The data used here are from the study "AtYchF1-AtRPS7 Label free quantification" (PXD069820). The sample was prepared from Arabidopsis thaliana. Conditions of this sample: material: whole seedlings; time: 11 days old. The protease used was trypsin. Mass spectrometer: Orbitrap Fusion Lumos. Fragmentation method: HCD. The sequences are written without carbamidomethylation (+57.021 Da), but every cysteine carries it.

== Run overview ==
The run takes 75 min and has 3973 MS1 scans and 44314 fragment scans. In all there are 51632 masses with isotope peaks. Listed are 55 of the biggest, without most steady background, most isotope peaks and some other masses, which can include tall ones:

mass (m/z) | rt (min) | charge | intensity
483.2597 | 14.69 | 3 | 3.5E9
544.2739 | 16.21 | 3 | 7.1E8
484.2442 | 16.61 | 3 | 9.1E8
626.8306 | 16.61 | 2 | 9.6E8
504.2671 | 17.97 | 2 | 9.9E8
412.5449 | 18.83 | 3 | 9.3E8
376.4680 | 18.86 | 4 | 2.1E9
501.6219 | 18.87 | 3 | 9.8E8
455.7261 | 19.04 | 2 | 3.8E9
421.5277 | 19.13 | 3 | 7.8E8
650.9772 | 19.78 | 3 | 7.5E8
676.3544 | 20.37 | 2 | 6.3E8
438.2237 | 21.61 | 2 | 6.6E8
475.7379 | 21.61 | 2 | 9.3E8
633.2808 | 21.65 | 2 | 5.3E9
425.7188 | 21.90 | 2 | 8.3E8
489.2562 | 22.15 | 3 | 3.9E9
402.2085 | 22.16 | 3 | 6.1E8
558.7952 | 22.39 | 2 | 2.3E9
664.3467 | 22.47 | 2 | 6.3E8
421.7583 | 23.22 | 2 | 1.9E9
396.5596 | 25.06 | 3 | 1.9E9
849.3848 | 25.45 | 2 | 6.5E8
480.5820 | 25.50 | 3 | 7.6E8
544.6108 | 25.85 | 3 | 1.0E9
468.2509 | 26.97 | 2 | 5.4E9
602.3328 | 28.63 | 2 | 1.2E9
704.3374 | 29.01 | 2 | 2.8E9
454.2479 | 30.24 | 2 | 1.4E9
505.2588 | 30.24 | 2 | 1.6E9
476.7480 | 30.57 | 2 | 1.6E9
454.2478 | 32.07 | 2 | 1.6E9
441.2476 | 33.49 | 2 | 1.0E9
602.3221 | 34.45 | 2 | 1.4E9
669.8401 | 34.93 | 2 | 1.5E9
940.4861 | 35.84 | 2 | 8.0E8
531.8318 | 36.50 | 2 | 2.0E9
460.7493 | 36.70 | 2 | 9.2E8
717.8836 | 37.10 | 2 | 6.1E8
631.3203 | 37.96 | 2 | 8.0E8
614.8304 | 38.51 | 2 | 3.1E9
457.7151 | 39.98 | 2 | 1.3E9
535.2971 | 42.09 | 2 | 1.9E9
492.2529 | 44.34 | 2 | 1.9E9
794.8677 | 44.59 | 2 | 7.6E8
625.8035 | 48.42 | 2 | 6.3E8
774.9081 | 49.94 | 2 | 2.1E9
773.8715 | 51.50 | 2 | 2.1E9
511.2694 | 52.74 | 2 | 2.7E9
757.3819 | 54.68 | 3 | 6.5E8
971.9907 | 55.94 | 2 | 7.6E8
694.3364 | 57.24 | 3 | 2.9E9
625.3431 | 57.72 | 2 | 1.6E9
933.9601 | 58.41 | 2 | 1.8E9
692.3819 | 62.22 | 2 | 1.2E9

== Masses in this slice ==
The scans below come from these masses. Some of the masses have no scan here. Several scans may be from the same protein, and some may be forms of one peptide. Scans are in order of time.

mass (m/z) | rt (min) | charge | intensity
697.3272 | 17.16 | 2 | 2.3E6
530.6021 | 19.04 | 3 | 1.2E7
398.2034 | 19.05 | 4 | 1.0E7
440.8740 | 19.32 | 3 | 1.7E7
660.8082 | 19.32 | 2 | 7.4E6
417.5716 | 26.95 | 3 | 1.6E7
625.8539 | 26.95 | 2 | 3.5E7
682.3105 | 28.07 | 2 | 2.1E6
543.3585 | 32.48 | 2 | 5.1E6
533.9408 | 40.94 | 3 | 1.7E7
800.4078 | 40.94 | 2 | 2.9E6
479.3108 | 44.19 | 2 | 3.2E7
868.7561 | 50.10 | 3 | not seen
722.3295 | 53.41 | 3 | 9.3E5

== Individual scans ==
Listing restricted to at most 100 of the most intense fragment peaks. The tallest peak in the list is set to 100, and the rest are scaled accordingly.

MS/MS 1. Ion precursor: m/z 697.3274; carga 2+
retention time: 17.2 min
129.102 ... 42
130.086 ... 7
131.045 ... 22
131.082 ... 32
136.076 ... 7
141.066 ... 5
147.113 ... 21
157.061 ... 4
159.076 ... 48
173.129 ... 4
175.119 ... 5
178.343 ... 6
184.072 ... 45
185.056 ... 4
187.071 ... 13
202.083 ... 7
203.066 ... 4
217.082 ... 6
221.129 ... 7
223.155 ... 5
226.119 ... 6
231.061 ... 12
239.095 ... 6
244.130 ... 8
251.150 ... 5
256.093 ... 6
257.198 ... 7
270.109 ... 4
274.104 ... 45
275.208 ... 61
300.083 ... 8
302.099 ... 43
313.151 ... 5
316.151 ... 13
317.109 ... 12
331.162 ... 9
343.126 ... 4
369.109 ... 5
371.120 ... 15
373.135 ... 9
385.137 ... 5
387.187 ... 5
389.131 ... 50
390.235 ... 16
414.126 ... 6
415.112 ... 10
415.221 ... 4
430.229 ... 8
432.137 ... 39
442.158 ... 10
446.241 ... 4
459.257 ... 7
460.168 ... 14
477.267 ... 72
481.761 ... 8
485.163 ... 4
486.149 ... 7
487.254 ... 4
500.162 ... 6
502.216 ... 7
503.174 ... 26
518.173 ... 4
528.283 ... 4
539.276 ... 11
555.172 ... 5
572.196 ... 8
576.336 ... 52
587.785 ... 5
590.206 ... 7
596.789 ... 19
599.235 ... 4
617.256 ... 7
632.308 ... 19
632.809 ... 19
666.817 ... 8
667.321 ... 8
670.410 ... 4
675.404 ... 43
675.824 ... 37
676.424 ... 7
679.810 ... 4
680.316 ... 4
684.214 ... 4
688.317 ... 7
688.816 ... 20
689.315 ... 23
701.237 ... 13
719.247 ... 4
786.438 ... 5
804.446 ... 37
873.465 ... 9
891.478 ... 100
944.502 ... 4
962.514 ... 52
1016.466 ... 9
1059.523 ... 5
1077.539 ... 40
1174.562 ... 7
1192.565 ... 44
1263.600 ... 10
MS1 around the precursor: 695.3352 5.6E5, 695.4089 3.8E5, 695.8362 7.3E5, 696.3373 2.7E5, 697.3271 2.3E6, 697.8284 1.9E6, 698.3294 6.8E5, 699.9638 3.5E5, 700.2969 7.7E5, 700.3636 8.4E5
Assignment: (+43.01)-SADDASEVVSDKK
Estimated confidence: highly likely, 90%
Not ruled out: none found
Peak labels:
y1-H2O	129.102
y1-NH3	130.086
b1	131.045
internal-AS-CO	131.082
internal-AS-H2O	141.066
y1	147.113
internal-AS	159.076
b2-H2O	184.072
internal-SD-H2O	185.056
internal-AD	187.071
b2	202.083
internal-SD	203.066
internal-SE	217.082
internal-DD	231.061
internal-DK	244.130
internal-DAS-H2O	256.093
y2-H2O	257.198
internal-DAS	274.104
y2	275.208
internal-ADD	302.099
internal-SDK-H2O	313.151
internal-SEV	316.151
b3	317.109
internal-SDK	331.162
internal-ADDA	373.135
internal-ASEV	387.187
internal-DDAS	389.131
y3	390.235
b4-H2O	414.126
internal-SEVV	415.221
internal-VSDK	430.229
b4	432.137
y8++	446.241
y4-H2O	459.257
y4	477.267
y9++	481.761
b5-H2O	485.163
b5	503.174
y10++	539.276
b6-H2O	572.196
y5	576.336
y11-H2O++	587.785
b6	590.206
y11++	596.789
y12++	632.308
y12++ M+1	632.809
y6	675.404
parent-H2O++	688.317
parent-NH3++	688.816
parent-NH3++ M+1	689.315
b7-H2O	701.237
b7	719.247
y7-H2O	786.438
y7	804.446
y8-H2O	873.465
y8	891.478
y9-H2O	944.502
y9	962.514
y10-H2O	1059.523
y10	1077.539
y11-H2O	1174.562
y11	1192.565
y12	1263.600

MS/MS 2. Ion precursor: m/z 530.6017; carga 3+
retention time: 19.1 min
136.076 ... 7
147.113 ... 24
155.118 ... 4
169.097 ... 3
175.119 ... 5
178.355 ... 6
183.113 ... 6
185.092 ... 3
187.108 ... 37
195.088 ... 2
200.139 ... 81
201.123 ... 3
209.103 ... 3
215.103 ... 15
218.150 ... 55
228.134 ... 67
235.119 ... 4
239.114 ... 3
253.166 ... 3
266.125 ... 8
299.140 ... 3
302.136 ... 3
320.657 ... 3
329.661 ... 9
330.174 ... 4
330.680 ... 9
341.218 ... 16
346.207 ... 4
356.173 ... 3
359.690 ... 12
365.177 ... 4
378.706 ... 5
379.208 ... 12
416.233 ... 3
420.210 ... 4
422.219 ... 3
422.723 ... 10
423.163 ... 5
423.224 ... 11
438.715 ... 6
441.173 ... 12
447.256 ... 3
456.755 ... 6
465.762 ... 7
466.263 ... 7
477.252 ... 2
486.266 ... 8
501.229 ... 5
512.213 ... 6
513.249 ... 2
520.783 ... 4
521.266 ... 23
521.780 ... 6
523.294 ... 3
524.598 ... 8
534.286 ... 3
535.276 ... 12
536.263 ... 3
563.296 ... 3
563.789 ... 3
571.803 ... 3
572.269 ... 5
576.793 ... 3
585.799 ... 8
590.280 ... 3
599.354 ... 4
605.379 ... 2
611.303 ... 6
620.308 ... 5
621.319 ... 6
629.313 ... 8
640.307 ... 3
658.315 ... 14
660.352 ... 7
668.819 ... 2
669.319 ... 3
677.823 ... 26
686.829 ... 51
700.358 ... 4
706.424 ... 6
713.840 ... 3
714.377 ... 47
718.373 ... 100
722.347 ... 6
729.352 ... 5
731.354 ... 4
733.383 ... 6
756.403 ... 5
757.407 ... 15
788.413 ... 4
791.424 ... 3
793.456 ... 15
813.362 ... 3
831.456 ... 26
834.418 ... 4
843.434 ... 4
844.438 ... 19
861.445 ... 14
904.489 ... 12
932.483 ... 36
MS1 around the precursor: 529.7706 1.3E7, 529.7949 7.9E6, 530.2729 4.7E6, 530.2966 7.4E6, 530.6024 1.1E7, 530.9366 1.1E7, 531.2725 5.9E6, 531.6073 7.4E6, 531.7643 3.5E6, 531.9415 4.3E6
Assignment: LRSELDFAHTSDAK
Estimated confidence: almost certain, 99%
Not ruled out: none found
Peak labels:
y1	147.113
y2-H2O	200.139
y2-NH3	201.123
y2	218.150
b2-NH3	253.166
y6-H2O++	320.657
y6++	329.661
y7-H2O++	356.173
y7++	365.177
y4	420.210
b7-H2O++	422.219
y8++	438.715
internal-HTSD	441.173
b4	486.266
parent-H2O+++	524.598
b9++	535.276
b10-H2O++	576.793
b10++	585.799
b5	599.354
b11-H2O++	620.308
b11++	629.313
y6-H2O	640.307
y6	658.315
b12-H2O++	677.823
b12++	686.829
b13-NH3++	713.840
b6	714.377
b13++	722.347
y7	729.352
b7-H2O	843.434
b7	861.445
a8	904.489
b8	932.483

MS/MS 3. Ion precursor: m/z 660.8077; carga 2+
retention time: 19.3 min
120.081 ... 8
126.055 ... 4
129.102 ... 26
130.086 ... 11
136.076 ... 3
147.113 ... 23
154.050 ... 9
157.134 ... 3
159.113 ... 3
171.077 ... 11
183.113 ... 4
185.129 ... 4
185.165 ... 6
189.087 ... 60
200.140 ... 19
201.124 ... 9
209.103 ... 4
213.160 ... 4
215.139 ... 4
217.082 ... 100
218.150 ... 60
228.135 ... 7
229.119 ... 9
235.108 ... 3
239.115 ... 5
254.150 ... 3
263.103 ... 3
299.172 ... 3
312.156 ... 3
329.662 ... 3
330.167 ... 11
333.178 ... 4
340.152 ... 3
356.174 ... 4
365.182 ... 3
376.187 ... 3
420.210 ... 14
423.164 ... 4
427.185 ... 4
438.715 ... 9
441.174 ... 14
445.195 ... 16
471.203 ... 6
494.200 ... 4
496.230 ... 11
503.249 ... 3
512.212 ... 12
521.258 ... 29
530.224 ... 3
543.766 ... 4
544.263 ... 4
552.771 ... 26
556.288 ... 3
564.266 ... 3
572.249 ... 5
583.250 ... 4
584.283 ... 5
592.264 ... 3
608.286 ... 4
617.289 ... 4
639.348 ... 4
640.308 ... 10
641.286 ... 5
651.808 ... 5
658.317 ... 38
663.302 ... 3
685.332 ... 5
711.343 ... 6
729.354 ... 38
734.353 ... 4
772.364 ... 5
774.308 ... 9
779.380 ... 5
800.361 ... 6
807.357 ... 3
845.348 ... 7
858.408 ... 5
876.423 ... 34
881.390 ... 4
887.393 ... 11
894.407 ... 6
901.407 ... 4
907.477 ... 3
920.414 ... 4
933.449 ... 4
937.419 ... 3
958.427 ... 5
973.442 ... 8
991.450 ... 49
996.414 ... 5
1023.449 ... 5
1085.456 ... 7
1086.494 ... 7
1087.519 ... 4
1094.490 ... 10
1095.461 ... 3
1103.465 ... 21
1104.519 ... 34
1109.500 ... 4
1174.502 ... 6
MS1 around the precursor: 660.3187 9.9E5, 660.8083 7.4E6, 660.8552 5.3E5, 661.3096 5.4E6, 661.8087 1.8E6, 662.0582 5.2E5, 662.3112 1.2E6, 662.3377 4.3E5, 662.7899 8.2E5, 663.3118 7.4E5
Against scan 2, this peptide measures about 269.18 Da lighter. Recurring here: that scan's y1, y2, y4, y6, y6++, y7, y7++ and y8++. Shifted by that mass: scan 2's b4 to 217.082 (b2 here), b5 to 330.167 (b3 here), b6 to 445.195 (b4 here), b7 to 592.264 (b5 here), b8 to 663.302 (b6 here).
Assignment: SELDFAHTSDAK
Estimated confidence: almost certain, 99%
Not ruled out: none found
Peak labels:
F immonium	120.081
y1-H2O	129.102
y1-NH3	130.086
y1	147.113
a2	189.087
y2-H2O	200.140
y2-NH3	201.124
internal-AH	209.103
b2	217.082
y2	218.150
internal-LD	229.119
internal-DF-CO	235.108
internal-HT	239.115
internal-DF	263.103
b3-H2O	312.156
y6++	329.662
b3	330.167
y3	333.178
y7-H2O++	356.174
y7++	365.182
internal-LDF	376.187
y4	420.210
b4-H2O	427.185
y8++	438.715
internal-HTSD	441.174
b4	445.195
internal-DFAH	471.203
y9++	496.230
y5-H2O	503.249
y5	521.258
y10-H2O++	543.766
y10-NH3++	544.263
y10++	552.771
a5	564.266
b5	592.264
y11-H2O++	608.286
y11++	617.289
y6-H2O	640.308
y6-NH3	641.286
parent-H2O++	651.808
y6	658.317
b6	663.302
y7-H2O	711.343
y7	729.354
a7	772.364
b7	800.361
y8-H2O	858.408
y8	876.423
b8	901.407
y9-H2O	973.442
y9	991.450
b10-H2O	1085.456
b10	1103.465
b11	1174.502

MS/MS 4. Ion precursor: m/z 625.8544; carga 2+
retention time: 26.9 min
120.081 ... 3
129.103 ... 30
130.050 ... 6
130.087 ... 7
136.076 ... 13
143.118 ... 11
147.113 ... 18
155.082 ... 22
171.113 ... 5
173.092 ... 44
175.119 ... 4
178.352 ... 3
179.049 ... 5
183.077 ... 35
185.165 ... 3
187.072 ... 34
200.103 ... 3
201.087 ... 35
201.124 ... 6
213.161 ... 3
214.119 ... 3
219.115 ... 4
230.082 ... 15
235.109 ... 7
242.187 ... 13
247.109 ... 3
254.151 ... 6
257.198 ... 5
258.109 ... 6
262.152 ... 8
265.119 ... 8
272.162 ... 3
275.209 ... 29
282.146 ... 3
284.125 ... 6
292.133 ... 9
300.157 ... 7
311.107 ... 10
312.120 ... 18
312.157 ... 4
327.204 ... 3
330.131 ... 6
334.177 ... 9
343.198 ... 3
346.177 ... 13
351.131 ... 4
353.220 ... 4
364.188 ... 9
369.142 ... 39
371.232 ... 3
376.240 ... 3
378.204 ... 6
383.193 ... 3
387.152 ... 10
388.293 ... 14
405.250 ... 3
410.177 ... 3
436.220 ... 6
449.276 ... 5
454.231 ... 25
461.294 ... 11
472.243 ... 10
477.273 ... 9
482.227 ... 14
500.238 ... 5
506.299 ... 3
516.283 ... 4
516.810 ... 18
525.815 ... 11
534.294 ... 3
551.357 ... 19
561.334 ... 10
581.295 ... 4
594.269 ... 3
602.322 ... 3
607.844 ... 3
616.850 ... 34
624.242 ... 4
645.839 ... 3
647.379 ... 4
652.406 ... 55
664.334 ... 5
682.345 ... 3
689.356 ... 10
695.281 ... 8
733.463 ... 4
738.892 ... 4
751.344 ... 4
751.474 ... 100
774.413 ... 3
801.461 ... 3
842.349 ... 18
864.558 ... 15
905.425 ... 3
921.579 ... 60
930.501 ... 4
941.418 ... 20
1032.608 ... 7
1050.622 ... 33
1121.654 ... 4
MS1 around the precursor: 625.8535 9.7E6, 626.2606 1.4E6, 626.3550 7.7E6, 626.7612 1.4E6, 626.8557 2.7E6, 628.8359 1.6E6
Assignment: EAEGIVTYLKK
Estimated confidence: almost certain, 99%
Not ruled out: none found
Peak labels:
y1-H2O	129.103
y1-NH3	130.087
Y immonium	136.076
internal-GI-CO	143.118
y1	147.113
internal-GI	171.113
a2	173.092
b2-H2O	183.077
internal-IV-CO	185.165
internal-EG	187.072
b2	201.087
internal-VT	201.124
internal-IV	213.161
internal-LK	242.187
internal-TY-H2O	247.109
y2-H2O	257.198
internal-AEG	258.109
internal-TY	265.119
y2	275.209
internal-EGI-H2O	282.146
internal-EGI	300.157
b3-H2O	312.120
b3	330.131
internal-VTY-H2O	346.177
internal-VTY	364.188
b4-H2O	369.142
internal-GIVT	371.232
y6++	376.240
internal-TYL	378.204
b4	387.152
y3	388.293
internal-YLK	405.250
y8++	461.294
a5	472.243
internal-IVTY	477.273
b5-H2O	482.227
b5	500.238
internal-TYLK	506.299
y9-H2O++	516.810
y9++	525.815
y4	551.357
y10++	561.334
b6-H2O	581.295
parent-H2O++	616.850
y5	652.406
b7-H2O	682.345
y6-H2O	733.463
y6	751.474
y7	864.558
y8	921.579
y9-H2O	1032.608
y9	1050.622
y10	1121.654
Probably mixed in: YM(+15.99)VFACSDSR (2+, m/z 626.26): y1 175.119, y2 262.152, b2 311.107, b3 410.177, y5 624.242, y6 695.281, y7 842.349, y8 941.418

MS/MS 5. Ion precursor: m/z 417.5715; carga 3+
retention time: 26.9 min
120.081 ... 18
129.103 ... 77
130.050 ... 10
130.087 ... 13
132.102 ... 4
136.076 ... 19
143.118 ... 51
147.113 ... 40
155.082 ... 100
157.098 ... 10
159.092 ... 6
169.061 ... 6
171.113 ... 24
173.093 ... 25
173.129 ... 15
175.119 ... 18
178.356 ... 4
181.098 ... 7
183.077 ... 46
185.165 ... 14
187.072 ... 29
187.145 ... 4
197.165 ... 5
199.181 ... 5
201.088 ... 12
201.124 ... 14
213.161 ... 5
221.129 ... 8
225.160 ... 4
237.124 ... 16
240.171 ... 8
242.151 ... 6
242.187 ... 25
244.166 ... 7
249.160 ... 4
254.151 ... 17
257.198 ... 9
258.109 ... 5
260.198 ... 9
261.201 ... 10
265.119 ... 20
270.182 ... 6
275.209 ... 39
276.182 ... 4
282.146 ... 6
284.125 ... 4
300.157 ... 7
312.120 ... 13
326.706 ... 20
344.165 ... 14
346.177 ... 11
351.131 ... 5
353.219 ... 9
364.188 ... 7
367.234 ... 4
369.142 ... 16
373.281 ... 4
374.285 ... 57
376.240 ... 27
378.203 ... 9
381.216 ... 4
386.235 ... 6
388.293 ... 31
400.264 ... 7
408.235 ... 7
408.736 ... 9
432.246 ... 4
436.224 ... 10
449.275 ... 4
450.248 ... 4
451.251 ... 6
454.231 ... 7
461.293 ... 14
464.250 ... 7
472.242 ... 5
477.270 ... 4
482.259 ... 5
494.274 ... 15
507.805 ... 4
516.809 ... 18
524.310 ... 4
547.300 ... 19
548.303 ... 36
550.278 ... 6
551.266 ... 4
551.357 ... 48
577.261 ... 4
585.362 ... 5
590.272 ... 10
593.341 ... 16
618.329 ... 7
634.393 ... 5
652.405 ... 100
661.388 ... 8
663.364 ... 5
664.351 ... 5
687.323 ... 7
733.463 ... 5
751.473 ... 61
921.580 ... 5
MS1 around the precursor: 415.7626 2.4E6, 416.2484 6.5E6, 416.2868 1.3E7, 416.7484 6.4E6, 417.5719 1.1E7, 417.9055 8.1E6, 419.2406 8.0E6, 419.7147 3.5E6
The same neutral mass as scan 4, in a different charge state and at about the same time. Shared peaks include that scan's y2, y3, y4, y5, y6, y6++, y8 and y8++.
Assignment: EAEGIVTYLKK
Estimated confidence: almost certain, 99%
Not ruled out: none found
Peak labels:
y1-H2O	129.103
y1-NH3	130.087
Y immonium	136.076
y1	147.113
a2	173.093
b2-H2O	183.077
b2	201.088
y2-H2O	257.198
internal-AEG	258.109
internal-GIV	270.182
y2	275.209
y4++	276.182
internal-EGI-H2O	282.146
internal-EGI	300.157
b3-H2O	312.120
y5++	326.706
internal-VTY-H2O	346.177
internal-VTY	364.188
y6-H2O++	367.234
b4-H2O	369.142
y6++	376.240
internal-TYL	378.203
y3	388.293
y8++	461.293
internal-IVTY	477.270
y9-H2O++	516.809
y4	551.357
y5-H2O	634.393
y5	652.405
y6-H2O	733.463
y6	751.473
y8	921.580

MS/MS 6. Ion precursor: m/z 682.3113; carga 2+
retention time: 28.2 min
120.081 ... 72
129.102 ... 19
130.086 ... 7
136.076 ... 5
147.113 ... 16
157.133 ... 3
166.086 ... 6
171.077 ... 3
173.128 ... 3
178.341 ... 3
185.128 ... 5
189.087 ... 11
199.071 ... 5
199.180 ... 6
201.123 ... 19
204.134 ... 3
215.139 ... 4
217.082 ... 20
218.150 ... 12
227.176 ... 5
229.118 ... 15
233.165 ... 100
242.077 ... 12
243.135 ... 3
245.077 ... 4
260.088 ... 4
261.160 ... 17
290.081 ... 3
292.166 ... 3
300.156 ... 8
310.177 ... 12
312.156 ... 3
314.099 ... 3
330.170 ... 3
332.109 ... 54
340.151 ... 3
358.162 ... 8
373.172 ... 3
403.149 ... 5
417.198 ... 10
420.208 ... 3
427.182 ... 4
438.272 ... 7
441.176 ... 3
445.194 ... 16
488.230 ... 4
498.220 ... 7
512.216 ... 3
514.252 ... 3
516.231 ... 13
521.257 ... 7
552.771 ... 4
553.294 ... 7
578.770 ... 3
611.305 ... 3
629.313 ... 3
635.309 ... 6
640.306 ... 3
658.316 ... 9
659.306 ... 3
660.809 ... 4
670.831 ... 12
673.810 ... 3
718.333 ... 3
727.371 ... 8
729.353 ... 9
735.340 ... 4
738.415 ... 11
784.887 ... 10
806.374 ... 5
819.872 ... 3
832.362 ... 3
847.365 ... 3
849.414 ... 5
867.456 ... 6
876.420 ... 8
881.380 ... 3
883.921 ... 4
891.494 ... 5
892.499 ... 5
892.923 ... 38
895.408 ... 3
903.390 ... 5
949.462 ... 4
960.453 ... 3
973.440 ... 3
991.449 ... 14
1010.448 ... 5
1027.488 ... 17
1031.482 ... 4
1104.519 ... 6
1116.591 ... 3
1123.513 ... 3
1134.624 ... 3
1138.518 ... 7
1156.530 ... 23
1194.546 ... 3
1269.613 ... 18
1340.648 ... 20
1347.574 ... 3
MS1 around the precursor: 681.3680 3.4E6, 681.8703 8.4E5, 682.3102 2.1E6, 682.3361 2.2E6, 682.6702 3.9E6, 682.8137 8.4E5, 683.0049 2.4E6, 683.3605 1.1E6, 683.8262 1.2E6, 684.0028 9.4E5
Against scan 3, this peptide measures about 43.01 Da heavier. Recurring here: that scan's y2, y4, y5, y6, y7, y8, y9 and y10++. Moved by the same mass: that scan's b2 to 260.088, b3 to 373.172.
Assignment: (+43.01)-SELDFAHTSDAK
Estimated confidence: highly likely, 90%
Not ruled out: none found
Peak labels:
F immonium	120.081
y1-H2O	129.102
y1-NH3	130.086
y1	147.113
y2-NH3	201.123
y2	218.150
b2-H2O	242.077
b2	260.088
internal-ELD-H2O	340.151
internal-ELD	358.162
b3	373.172
y4	420.208
internal-HTSD	441.176
b9++	516.231
y5	521.257
y10++	552.771
y6-H2O	640.306
y6	658.316
y7	729.353
y8	876.420
y9-H2O	973.440
y9	991.449

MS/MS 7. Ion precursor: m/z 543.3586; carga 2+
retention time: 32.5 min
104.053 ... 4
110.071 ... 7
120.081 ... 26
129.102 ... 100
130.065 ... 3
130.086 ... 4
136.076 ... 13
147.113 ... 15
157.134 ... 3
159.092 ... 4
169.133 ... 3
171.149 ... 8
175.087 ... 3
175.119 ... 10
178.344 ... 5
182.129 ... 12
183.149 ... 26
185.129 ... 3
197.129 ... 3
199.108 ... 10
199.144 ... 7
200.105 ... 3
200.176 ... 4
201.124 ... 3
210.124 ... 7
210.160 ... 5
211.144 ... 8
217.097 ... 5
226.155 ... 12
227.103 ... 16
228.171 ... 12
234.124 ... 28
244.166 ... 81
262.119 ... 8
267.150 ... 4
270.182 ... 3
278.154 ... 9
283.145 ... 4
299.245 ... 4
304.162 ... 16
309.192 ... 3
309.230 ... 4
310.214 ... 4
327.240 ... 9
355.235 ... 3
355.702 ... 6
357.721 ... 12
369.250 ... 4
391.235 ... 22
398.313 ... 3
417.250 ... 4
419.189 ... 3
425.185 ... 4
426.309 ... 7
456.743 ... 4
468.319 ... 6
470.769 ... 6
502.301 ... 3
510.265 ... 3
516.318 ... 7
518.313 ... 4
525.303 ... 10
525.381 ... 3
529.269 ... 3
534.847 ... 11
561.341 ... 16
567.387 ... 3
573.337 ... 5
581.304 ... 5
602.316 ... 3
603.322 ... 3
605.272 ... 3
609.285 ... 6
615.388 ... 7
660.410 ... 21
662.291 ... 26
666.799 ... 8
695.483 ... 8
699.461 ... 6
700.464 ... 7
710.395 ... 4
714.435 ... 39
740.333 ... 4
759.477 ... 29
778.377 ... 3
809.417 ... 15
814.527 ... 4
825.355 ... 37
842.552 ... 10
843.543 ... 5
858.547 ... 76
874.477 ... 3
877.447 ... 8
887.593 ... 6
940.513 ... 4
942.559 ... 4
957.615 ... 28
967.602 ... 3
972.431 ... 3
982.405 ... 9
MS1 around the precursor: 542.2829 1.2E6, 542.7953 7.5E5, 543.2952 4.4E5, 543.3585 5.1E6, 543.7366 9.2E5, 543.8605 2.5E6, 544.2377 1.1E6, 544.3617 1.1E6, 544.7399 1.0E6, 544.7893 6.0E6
Assignment: KVVVVGIFPK
Estimated confidence: almost certain, 99%
Not ruled out: none found
Peak labels:
F immonium	120.081
y1-H2O	129.102
y1-NH3	130.086
y1	147.113
a2	200.176
b2-H2O	210.160
b2-NH3	211.144
y2-H2O	226.155
b2	228.171
y2	244.166
internal-VGI	270.182
a3	299.245
b3-H2O	309.230
b3-NH3	310.214
b3	327.240
internal-VVVG	355.235
internal-VVGI	369.250
y3	391.235
a4	398.313
internal-VGIF	417.250
b4	426.309
b5	525.381
parent-NH3++	534.847
y5	561.341
y6	660.410
b7	695.483
y7	759.477
b8	842.552
y8	858.547
y9	957.615

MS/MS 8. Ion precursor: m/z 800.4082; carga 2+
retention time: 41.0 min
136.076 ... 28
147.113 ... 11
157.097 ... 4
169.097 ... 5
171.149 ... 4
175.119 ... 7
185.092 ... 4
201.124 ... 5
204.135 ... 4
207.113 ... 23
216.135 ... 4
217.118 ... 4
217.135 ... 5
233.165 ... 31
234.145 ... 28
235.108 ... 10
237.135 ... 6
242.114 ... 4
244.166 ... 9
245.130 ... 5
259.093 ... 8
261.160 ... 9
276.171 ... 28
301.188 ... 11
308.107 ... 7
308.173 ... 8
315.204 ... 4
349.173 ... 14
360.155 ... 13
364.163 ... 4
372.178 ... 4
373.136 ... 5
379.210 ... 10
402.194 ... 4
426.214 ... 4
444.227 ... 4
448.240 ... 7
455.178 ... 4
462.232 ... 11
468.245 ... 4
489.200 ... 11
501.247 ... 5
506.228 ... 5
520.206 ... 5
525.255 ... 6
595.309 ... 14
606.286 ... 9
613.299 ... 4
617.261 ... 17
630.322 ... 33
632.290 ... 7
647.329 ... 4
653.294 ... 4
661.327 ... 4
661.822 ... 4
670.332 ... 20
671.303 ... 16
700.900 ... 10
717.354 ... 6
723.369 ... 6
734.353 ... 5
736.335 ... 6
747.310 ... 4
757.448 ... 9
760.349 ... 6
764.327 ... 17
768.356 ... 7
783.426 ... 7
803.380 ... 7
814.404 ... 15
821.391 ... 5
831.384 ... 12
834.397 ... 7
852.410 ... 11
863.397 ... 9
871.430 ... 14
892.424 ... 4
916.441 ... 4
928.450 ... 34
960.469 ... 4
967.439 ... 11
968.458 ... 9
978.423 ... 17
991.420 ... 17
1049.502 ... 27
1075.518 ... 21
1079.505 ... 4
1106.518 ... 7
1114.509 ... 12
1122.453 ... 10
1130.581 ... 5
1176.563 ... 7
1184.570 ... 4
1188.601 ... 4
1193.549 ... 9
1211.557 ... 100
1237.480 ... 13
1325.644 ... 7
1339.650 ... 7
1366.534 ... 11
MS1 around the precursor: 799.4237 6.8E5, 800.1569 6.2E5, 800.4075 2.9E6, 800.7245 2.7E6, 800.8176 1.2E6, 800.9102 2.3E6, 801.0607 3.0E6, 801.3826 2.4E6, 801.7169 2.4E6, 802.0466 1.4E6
Assignment: LFKPFDEQFVDSK
Estimated confidence: almost certain, 99%
Not ruled out: none found
Peak labels:
y1	147.113
y2-H2O	216.135
y2-NH3	217.118
a2	233.165
y2	234.145
b2	261.160
y3	349.173
internal-PFD	360.155
internal-DEQ	373.136
y4	448.240
internal-PFDE	489.200
internal-FDEQ	520.206
y5	595.309
y10++	606.286
internal-PFDEQ	617.261
y11-H2O++	661.327
y11-NH3++	661.822
y11++	670.332
y6	723.369
internal-PFDEQF	764.327
y7-H2O	834.397
y7	852.410
y8	967.439
y9	1114.509
y10-H2O	1193.549
y10	1211.557
y11	1339.650
Probably mixed in: VHAAPGGGSSLDYLFGGPSPAGSGNK (3+, m/z 800.73): b2 237.135, b3 308.173, b4 379.210, y5 462.232, y7 630.322, b8 647.329, y8 717.354, y9 814.404, b10 821.391, y10 871.430, y11 928.450, b12 1049.502, y12 1075.518, y13 1188.601, b14 1325.644

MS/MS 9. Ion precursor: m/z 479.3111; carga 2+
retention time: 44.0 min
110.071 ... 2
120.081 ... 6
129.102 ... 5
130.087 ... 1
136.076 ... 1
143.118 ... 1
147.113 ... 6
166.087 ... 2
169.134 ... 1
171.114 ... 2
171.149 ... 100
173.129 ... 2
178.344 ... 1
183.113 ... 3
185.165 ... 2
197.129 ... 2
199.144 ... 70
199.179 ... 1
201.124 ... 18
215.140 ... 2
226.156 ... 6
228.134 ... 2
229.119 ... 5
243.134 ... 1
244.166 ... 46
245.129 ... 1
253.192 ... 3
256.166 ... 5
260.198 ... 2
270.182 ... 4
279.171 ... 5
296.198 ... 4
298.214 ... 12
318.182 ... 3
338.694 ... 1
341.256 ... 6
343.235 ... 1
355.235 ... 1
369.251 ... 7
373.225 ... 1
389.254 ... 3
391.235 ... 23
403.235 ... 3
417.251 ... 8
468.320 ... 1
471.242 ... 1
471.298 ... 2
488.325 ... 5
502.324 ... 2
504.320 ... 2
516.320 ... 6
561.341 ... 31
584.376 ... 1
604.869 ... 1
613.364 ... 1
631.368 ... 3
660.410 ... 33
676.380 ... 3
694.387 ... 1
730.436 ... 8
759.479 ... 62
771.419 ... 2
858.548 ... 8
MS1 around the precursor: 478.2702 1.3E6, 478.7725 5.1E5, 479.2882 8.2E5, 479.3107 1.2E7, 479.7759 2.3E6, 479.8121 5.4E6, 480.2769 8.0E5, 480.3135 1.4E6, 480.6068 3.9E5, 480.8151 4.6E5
Compared with scan 7, the neutral mass is about 128.10 Da lighter. Shared peaks include that scan's y1, y2, y3, y5, y6, y7 and y8. Shifted by that mass: scan 7's b3 to 199.144 (b2 here), b4 to 298.214 (b3 here).
Assignment: VVVVGIFPK
Estimated confidence: almost certain, 99%
Not ruled out: none found
Peak labels:
F immonium	120.081
y1-H2O	129.102
y1-NH3	130.087
internal-GI-CO	143.118
y1	147.113
internal-GI	171.114
a2	171.149
b2	199.144
y2-H2O	226.156
y2	244.166
internal-FP	245.129
internal-VVG	256.166
internal-VGI	270.182
b3	298.214
internal-GIF	318.182
internal-VVVG	355.235
internal-VVGI	369.251
y3-H2O	373.225
y3	391.235
internal-VGIF	417.251
y4	504.320
y5	561.341
y6	660.410
y7	759.479
y8	858.548

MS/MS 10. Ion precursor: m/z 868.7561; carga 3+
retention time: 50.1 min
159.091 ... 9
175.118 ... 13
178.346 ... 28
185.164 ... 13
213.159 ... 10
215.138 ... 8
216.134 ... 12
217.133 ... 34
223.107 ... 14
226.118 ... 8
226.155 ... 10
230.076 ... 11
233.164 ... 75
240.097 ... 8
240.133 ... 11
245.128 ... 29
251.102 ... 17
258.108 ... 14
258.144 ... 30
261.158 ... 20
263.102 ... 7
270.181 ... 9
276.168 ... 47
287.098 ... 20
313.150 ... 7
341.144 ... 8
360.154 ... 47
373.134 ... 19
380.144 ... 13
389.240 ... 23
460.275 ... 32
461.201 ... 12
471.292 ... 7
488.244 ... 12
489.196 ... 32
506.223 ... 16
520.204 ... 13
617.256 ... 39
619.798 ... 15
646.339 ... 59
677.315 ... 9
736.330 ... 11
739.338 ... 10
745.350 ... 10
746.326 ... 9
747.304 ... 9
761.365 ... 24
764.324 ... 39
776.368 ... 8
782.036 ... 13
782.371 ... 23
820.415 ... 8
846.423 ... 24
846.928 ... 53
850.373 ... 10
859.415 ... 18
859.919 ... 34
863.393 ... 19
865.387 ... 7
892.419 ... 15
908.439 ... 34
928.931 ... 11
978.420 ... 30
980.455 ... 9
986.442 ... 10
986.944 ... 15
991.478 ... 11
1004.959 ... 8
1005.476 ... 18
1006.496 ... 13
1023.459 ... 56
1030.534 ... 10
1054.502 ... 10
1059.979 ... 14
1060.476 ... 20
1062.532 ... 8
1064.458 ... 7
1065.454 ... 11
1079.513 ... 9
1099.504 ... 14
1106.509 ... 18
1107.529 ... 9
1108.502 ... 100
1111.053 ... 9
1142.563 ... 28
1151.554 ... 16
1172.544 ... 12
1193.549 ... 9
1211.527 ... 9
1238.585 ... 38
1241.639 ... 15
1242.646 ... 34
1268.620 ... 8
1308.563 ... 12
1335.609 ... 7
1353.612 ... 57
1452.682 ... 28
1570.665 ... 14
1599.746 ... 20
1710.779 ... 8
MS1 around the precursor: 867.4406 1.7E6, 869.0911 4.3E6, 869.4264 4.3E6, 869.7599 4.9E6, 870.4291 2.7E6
Against scan 8, this peptide measures about 1004.44 Da heavier. The peaks in common include that scan's b2. Moved by the same mass: scan 8's y1 to 1151.554 (y10 here), y2 to 1238.585 (y11 here), y3 to 1353.612 (y12 here), y4 to 1452.682 (y13 here), y5 to 1599.746 (y14 here).
Assignment: LFKPFDEQFVDSKDFDGEALEK
Estimated confidence: almost certain, 99%
Not ruled out: none found
Peak labels:
a2	233.164
internal-GEA-H2O	240.097
internal-GEA	258.108
y2-H2O	258.144
b2	261.158
internal-PFD	360.154
internal-DEQ	373.134
y3	389.240
y4	460.275
internal-PFDE	489.196
internal-KDFD	506.223
internal-FDEQ	520.204
internal-PFDEQ	617.256
y11++	619.798
y6	646.339
y12++	677.315
y19+++	739.338
y7	761.365
internal-PFDEQF	764.324
y20+++	782.036
y20+++ M+1	782.371
y8	908.439
y16++	928.931
y17++	986.442
y17++ M+1	986.944
y9	1023.459
y18++	1059.979
y18++ M+1	1060.476
b19-H2O++	1099.504
b19++	1108.502
y10	1151.554
y20++	1172.544
y11	1238.585
y12-H2O	1335.609
y12	1353.612
y13	1452.682
y14	1599.746
y15-NH3	1710.779

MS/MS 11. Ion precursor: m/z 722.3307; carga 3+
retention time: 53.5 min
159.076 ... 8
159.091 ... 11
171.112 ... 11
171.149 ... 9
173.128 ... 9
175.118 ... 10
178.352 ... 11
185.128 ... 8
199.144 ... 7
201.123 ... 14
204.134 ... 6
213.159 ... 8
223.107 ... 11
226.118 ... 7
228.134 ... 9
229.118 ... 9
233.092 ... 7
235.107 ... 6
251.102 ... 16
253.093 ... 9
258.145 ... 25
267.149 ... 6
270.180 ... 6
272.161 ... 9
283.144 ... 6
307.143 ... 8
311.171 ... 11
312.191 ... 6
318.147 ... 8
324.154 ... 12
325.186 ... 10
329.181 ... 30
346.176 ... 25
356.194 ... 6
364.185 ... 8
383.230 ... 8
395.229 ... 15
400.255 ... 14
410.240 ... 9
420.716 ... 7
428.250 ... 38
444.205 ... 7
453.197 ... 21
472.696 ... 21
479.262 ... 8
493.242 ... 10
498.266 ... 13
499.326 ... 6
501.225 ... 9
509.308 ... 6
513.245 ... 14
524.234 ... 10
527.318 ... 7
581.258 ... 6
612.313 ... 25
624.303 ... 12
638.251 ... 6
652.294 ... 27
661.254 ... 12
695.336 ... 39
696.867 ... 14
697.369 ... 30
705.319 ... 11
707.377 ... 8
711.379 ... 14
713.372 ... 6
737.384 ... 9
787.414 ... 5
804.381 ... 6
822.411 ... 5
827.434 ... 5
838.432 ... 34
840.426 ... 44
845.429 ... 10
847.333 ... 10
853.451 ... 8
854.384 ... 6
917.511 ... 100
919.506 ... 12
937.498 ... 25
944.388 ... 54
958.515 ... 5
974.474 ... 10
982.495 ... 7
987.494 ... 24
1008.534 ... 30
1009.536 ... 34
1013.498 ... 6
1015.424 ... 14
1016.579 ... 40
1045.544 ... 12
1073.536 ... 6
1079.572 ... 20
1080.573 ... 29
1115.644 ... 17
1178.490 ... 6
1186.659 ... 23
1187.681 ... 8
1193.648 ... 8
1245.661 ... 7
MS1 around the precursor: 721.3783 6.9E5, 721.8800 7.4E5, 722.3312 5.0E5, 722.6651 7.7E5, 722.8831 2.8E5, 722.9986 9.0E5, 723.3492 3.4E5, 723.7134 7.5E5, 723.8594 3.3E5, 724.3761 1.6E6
Assignment: HDFIVVEFYAPWCGHCK
Estimated confidence: almost certain, 99%
Not ruled out: none found
Peak labels:
W immonium	159.091
b2	253.093
y2	307.143
b6++	356.194
b7++	420.716
y3	444.205
y7++	472.696
y4	501.225
b4	513.245
b5	612.313
internal-PWCGH	638.251
y5	661.254
b6	711.379
b7-H2O	822.411
b7	840.426
y6	847.333
y7	944.388
b8	987.494
y8	1015.424
y9	1178.490
Probably mixed in: TGVAVVPITLMGTGK (2+, m/z 722.42): b2 159.076, y2 204.134, b3 258.145, b4 329.181, b5 428.250, y5 493.242, b6 527.318, y7 707.377, y9 917.511, y10 1016.579, y11 1115.644

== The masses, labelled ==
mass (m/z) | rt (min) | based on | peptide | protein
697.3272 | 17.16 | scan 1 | (+43.01)-SADDASEVVSDKK | PDIL1-1
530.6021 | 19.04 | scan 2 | LRSELDFAHTSDAK | PDIL1-1
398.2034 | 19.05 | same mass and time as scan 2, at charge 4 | LRSELDFAHTSDAK | PDIL1-1
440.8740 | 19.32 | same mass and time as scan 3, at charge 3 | SELDFAHTSDAK | PDIL1-1
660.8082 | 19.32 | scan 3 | SELDFAHTSDAK | PDIL1-1
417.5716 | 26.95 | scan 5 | EAEGIVTYLKK | PDIL1-1 (or a close relative)
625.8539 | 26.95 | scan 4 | EAEGIVTYLKK | PDIL1-1 (or a close relative)
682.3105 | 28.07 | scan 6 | (+43.01)-SELDFAHTSDAK | PDIL1-1
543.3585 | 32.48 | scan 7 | KVVVVGIFPK | PDIL1-1
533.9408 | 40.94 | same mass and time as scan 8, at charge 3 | LFKPFDEQFVDSK | PDIL1-1
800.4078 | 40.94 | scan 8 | LFKPFDEQFVDSK | PDIL1-1
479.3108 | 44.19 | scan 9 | VVVVGIFPK | PDIL1-1
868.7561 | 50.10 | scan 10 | LFKPFDEQFVDSKDFDGEALEK | PDIL1-1
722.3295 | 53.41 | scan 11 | HDFIVVEFYAPWCGHCK | PDIL1-1

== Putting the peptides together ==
- Scans 1, 2, 3, 4, 5, 6, 7, 8, 9, 10 and 11: 9 peptides of Protein disulfide isomerase-like 1-1 (PDIL1-1, Q9XI01). These scans cover residues 47-63, 128-138, 149-170, 186-199 and 215-236 of its 501 residues. 1 of the peptides could also come from a close relative.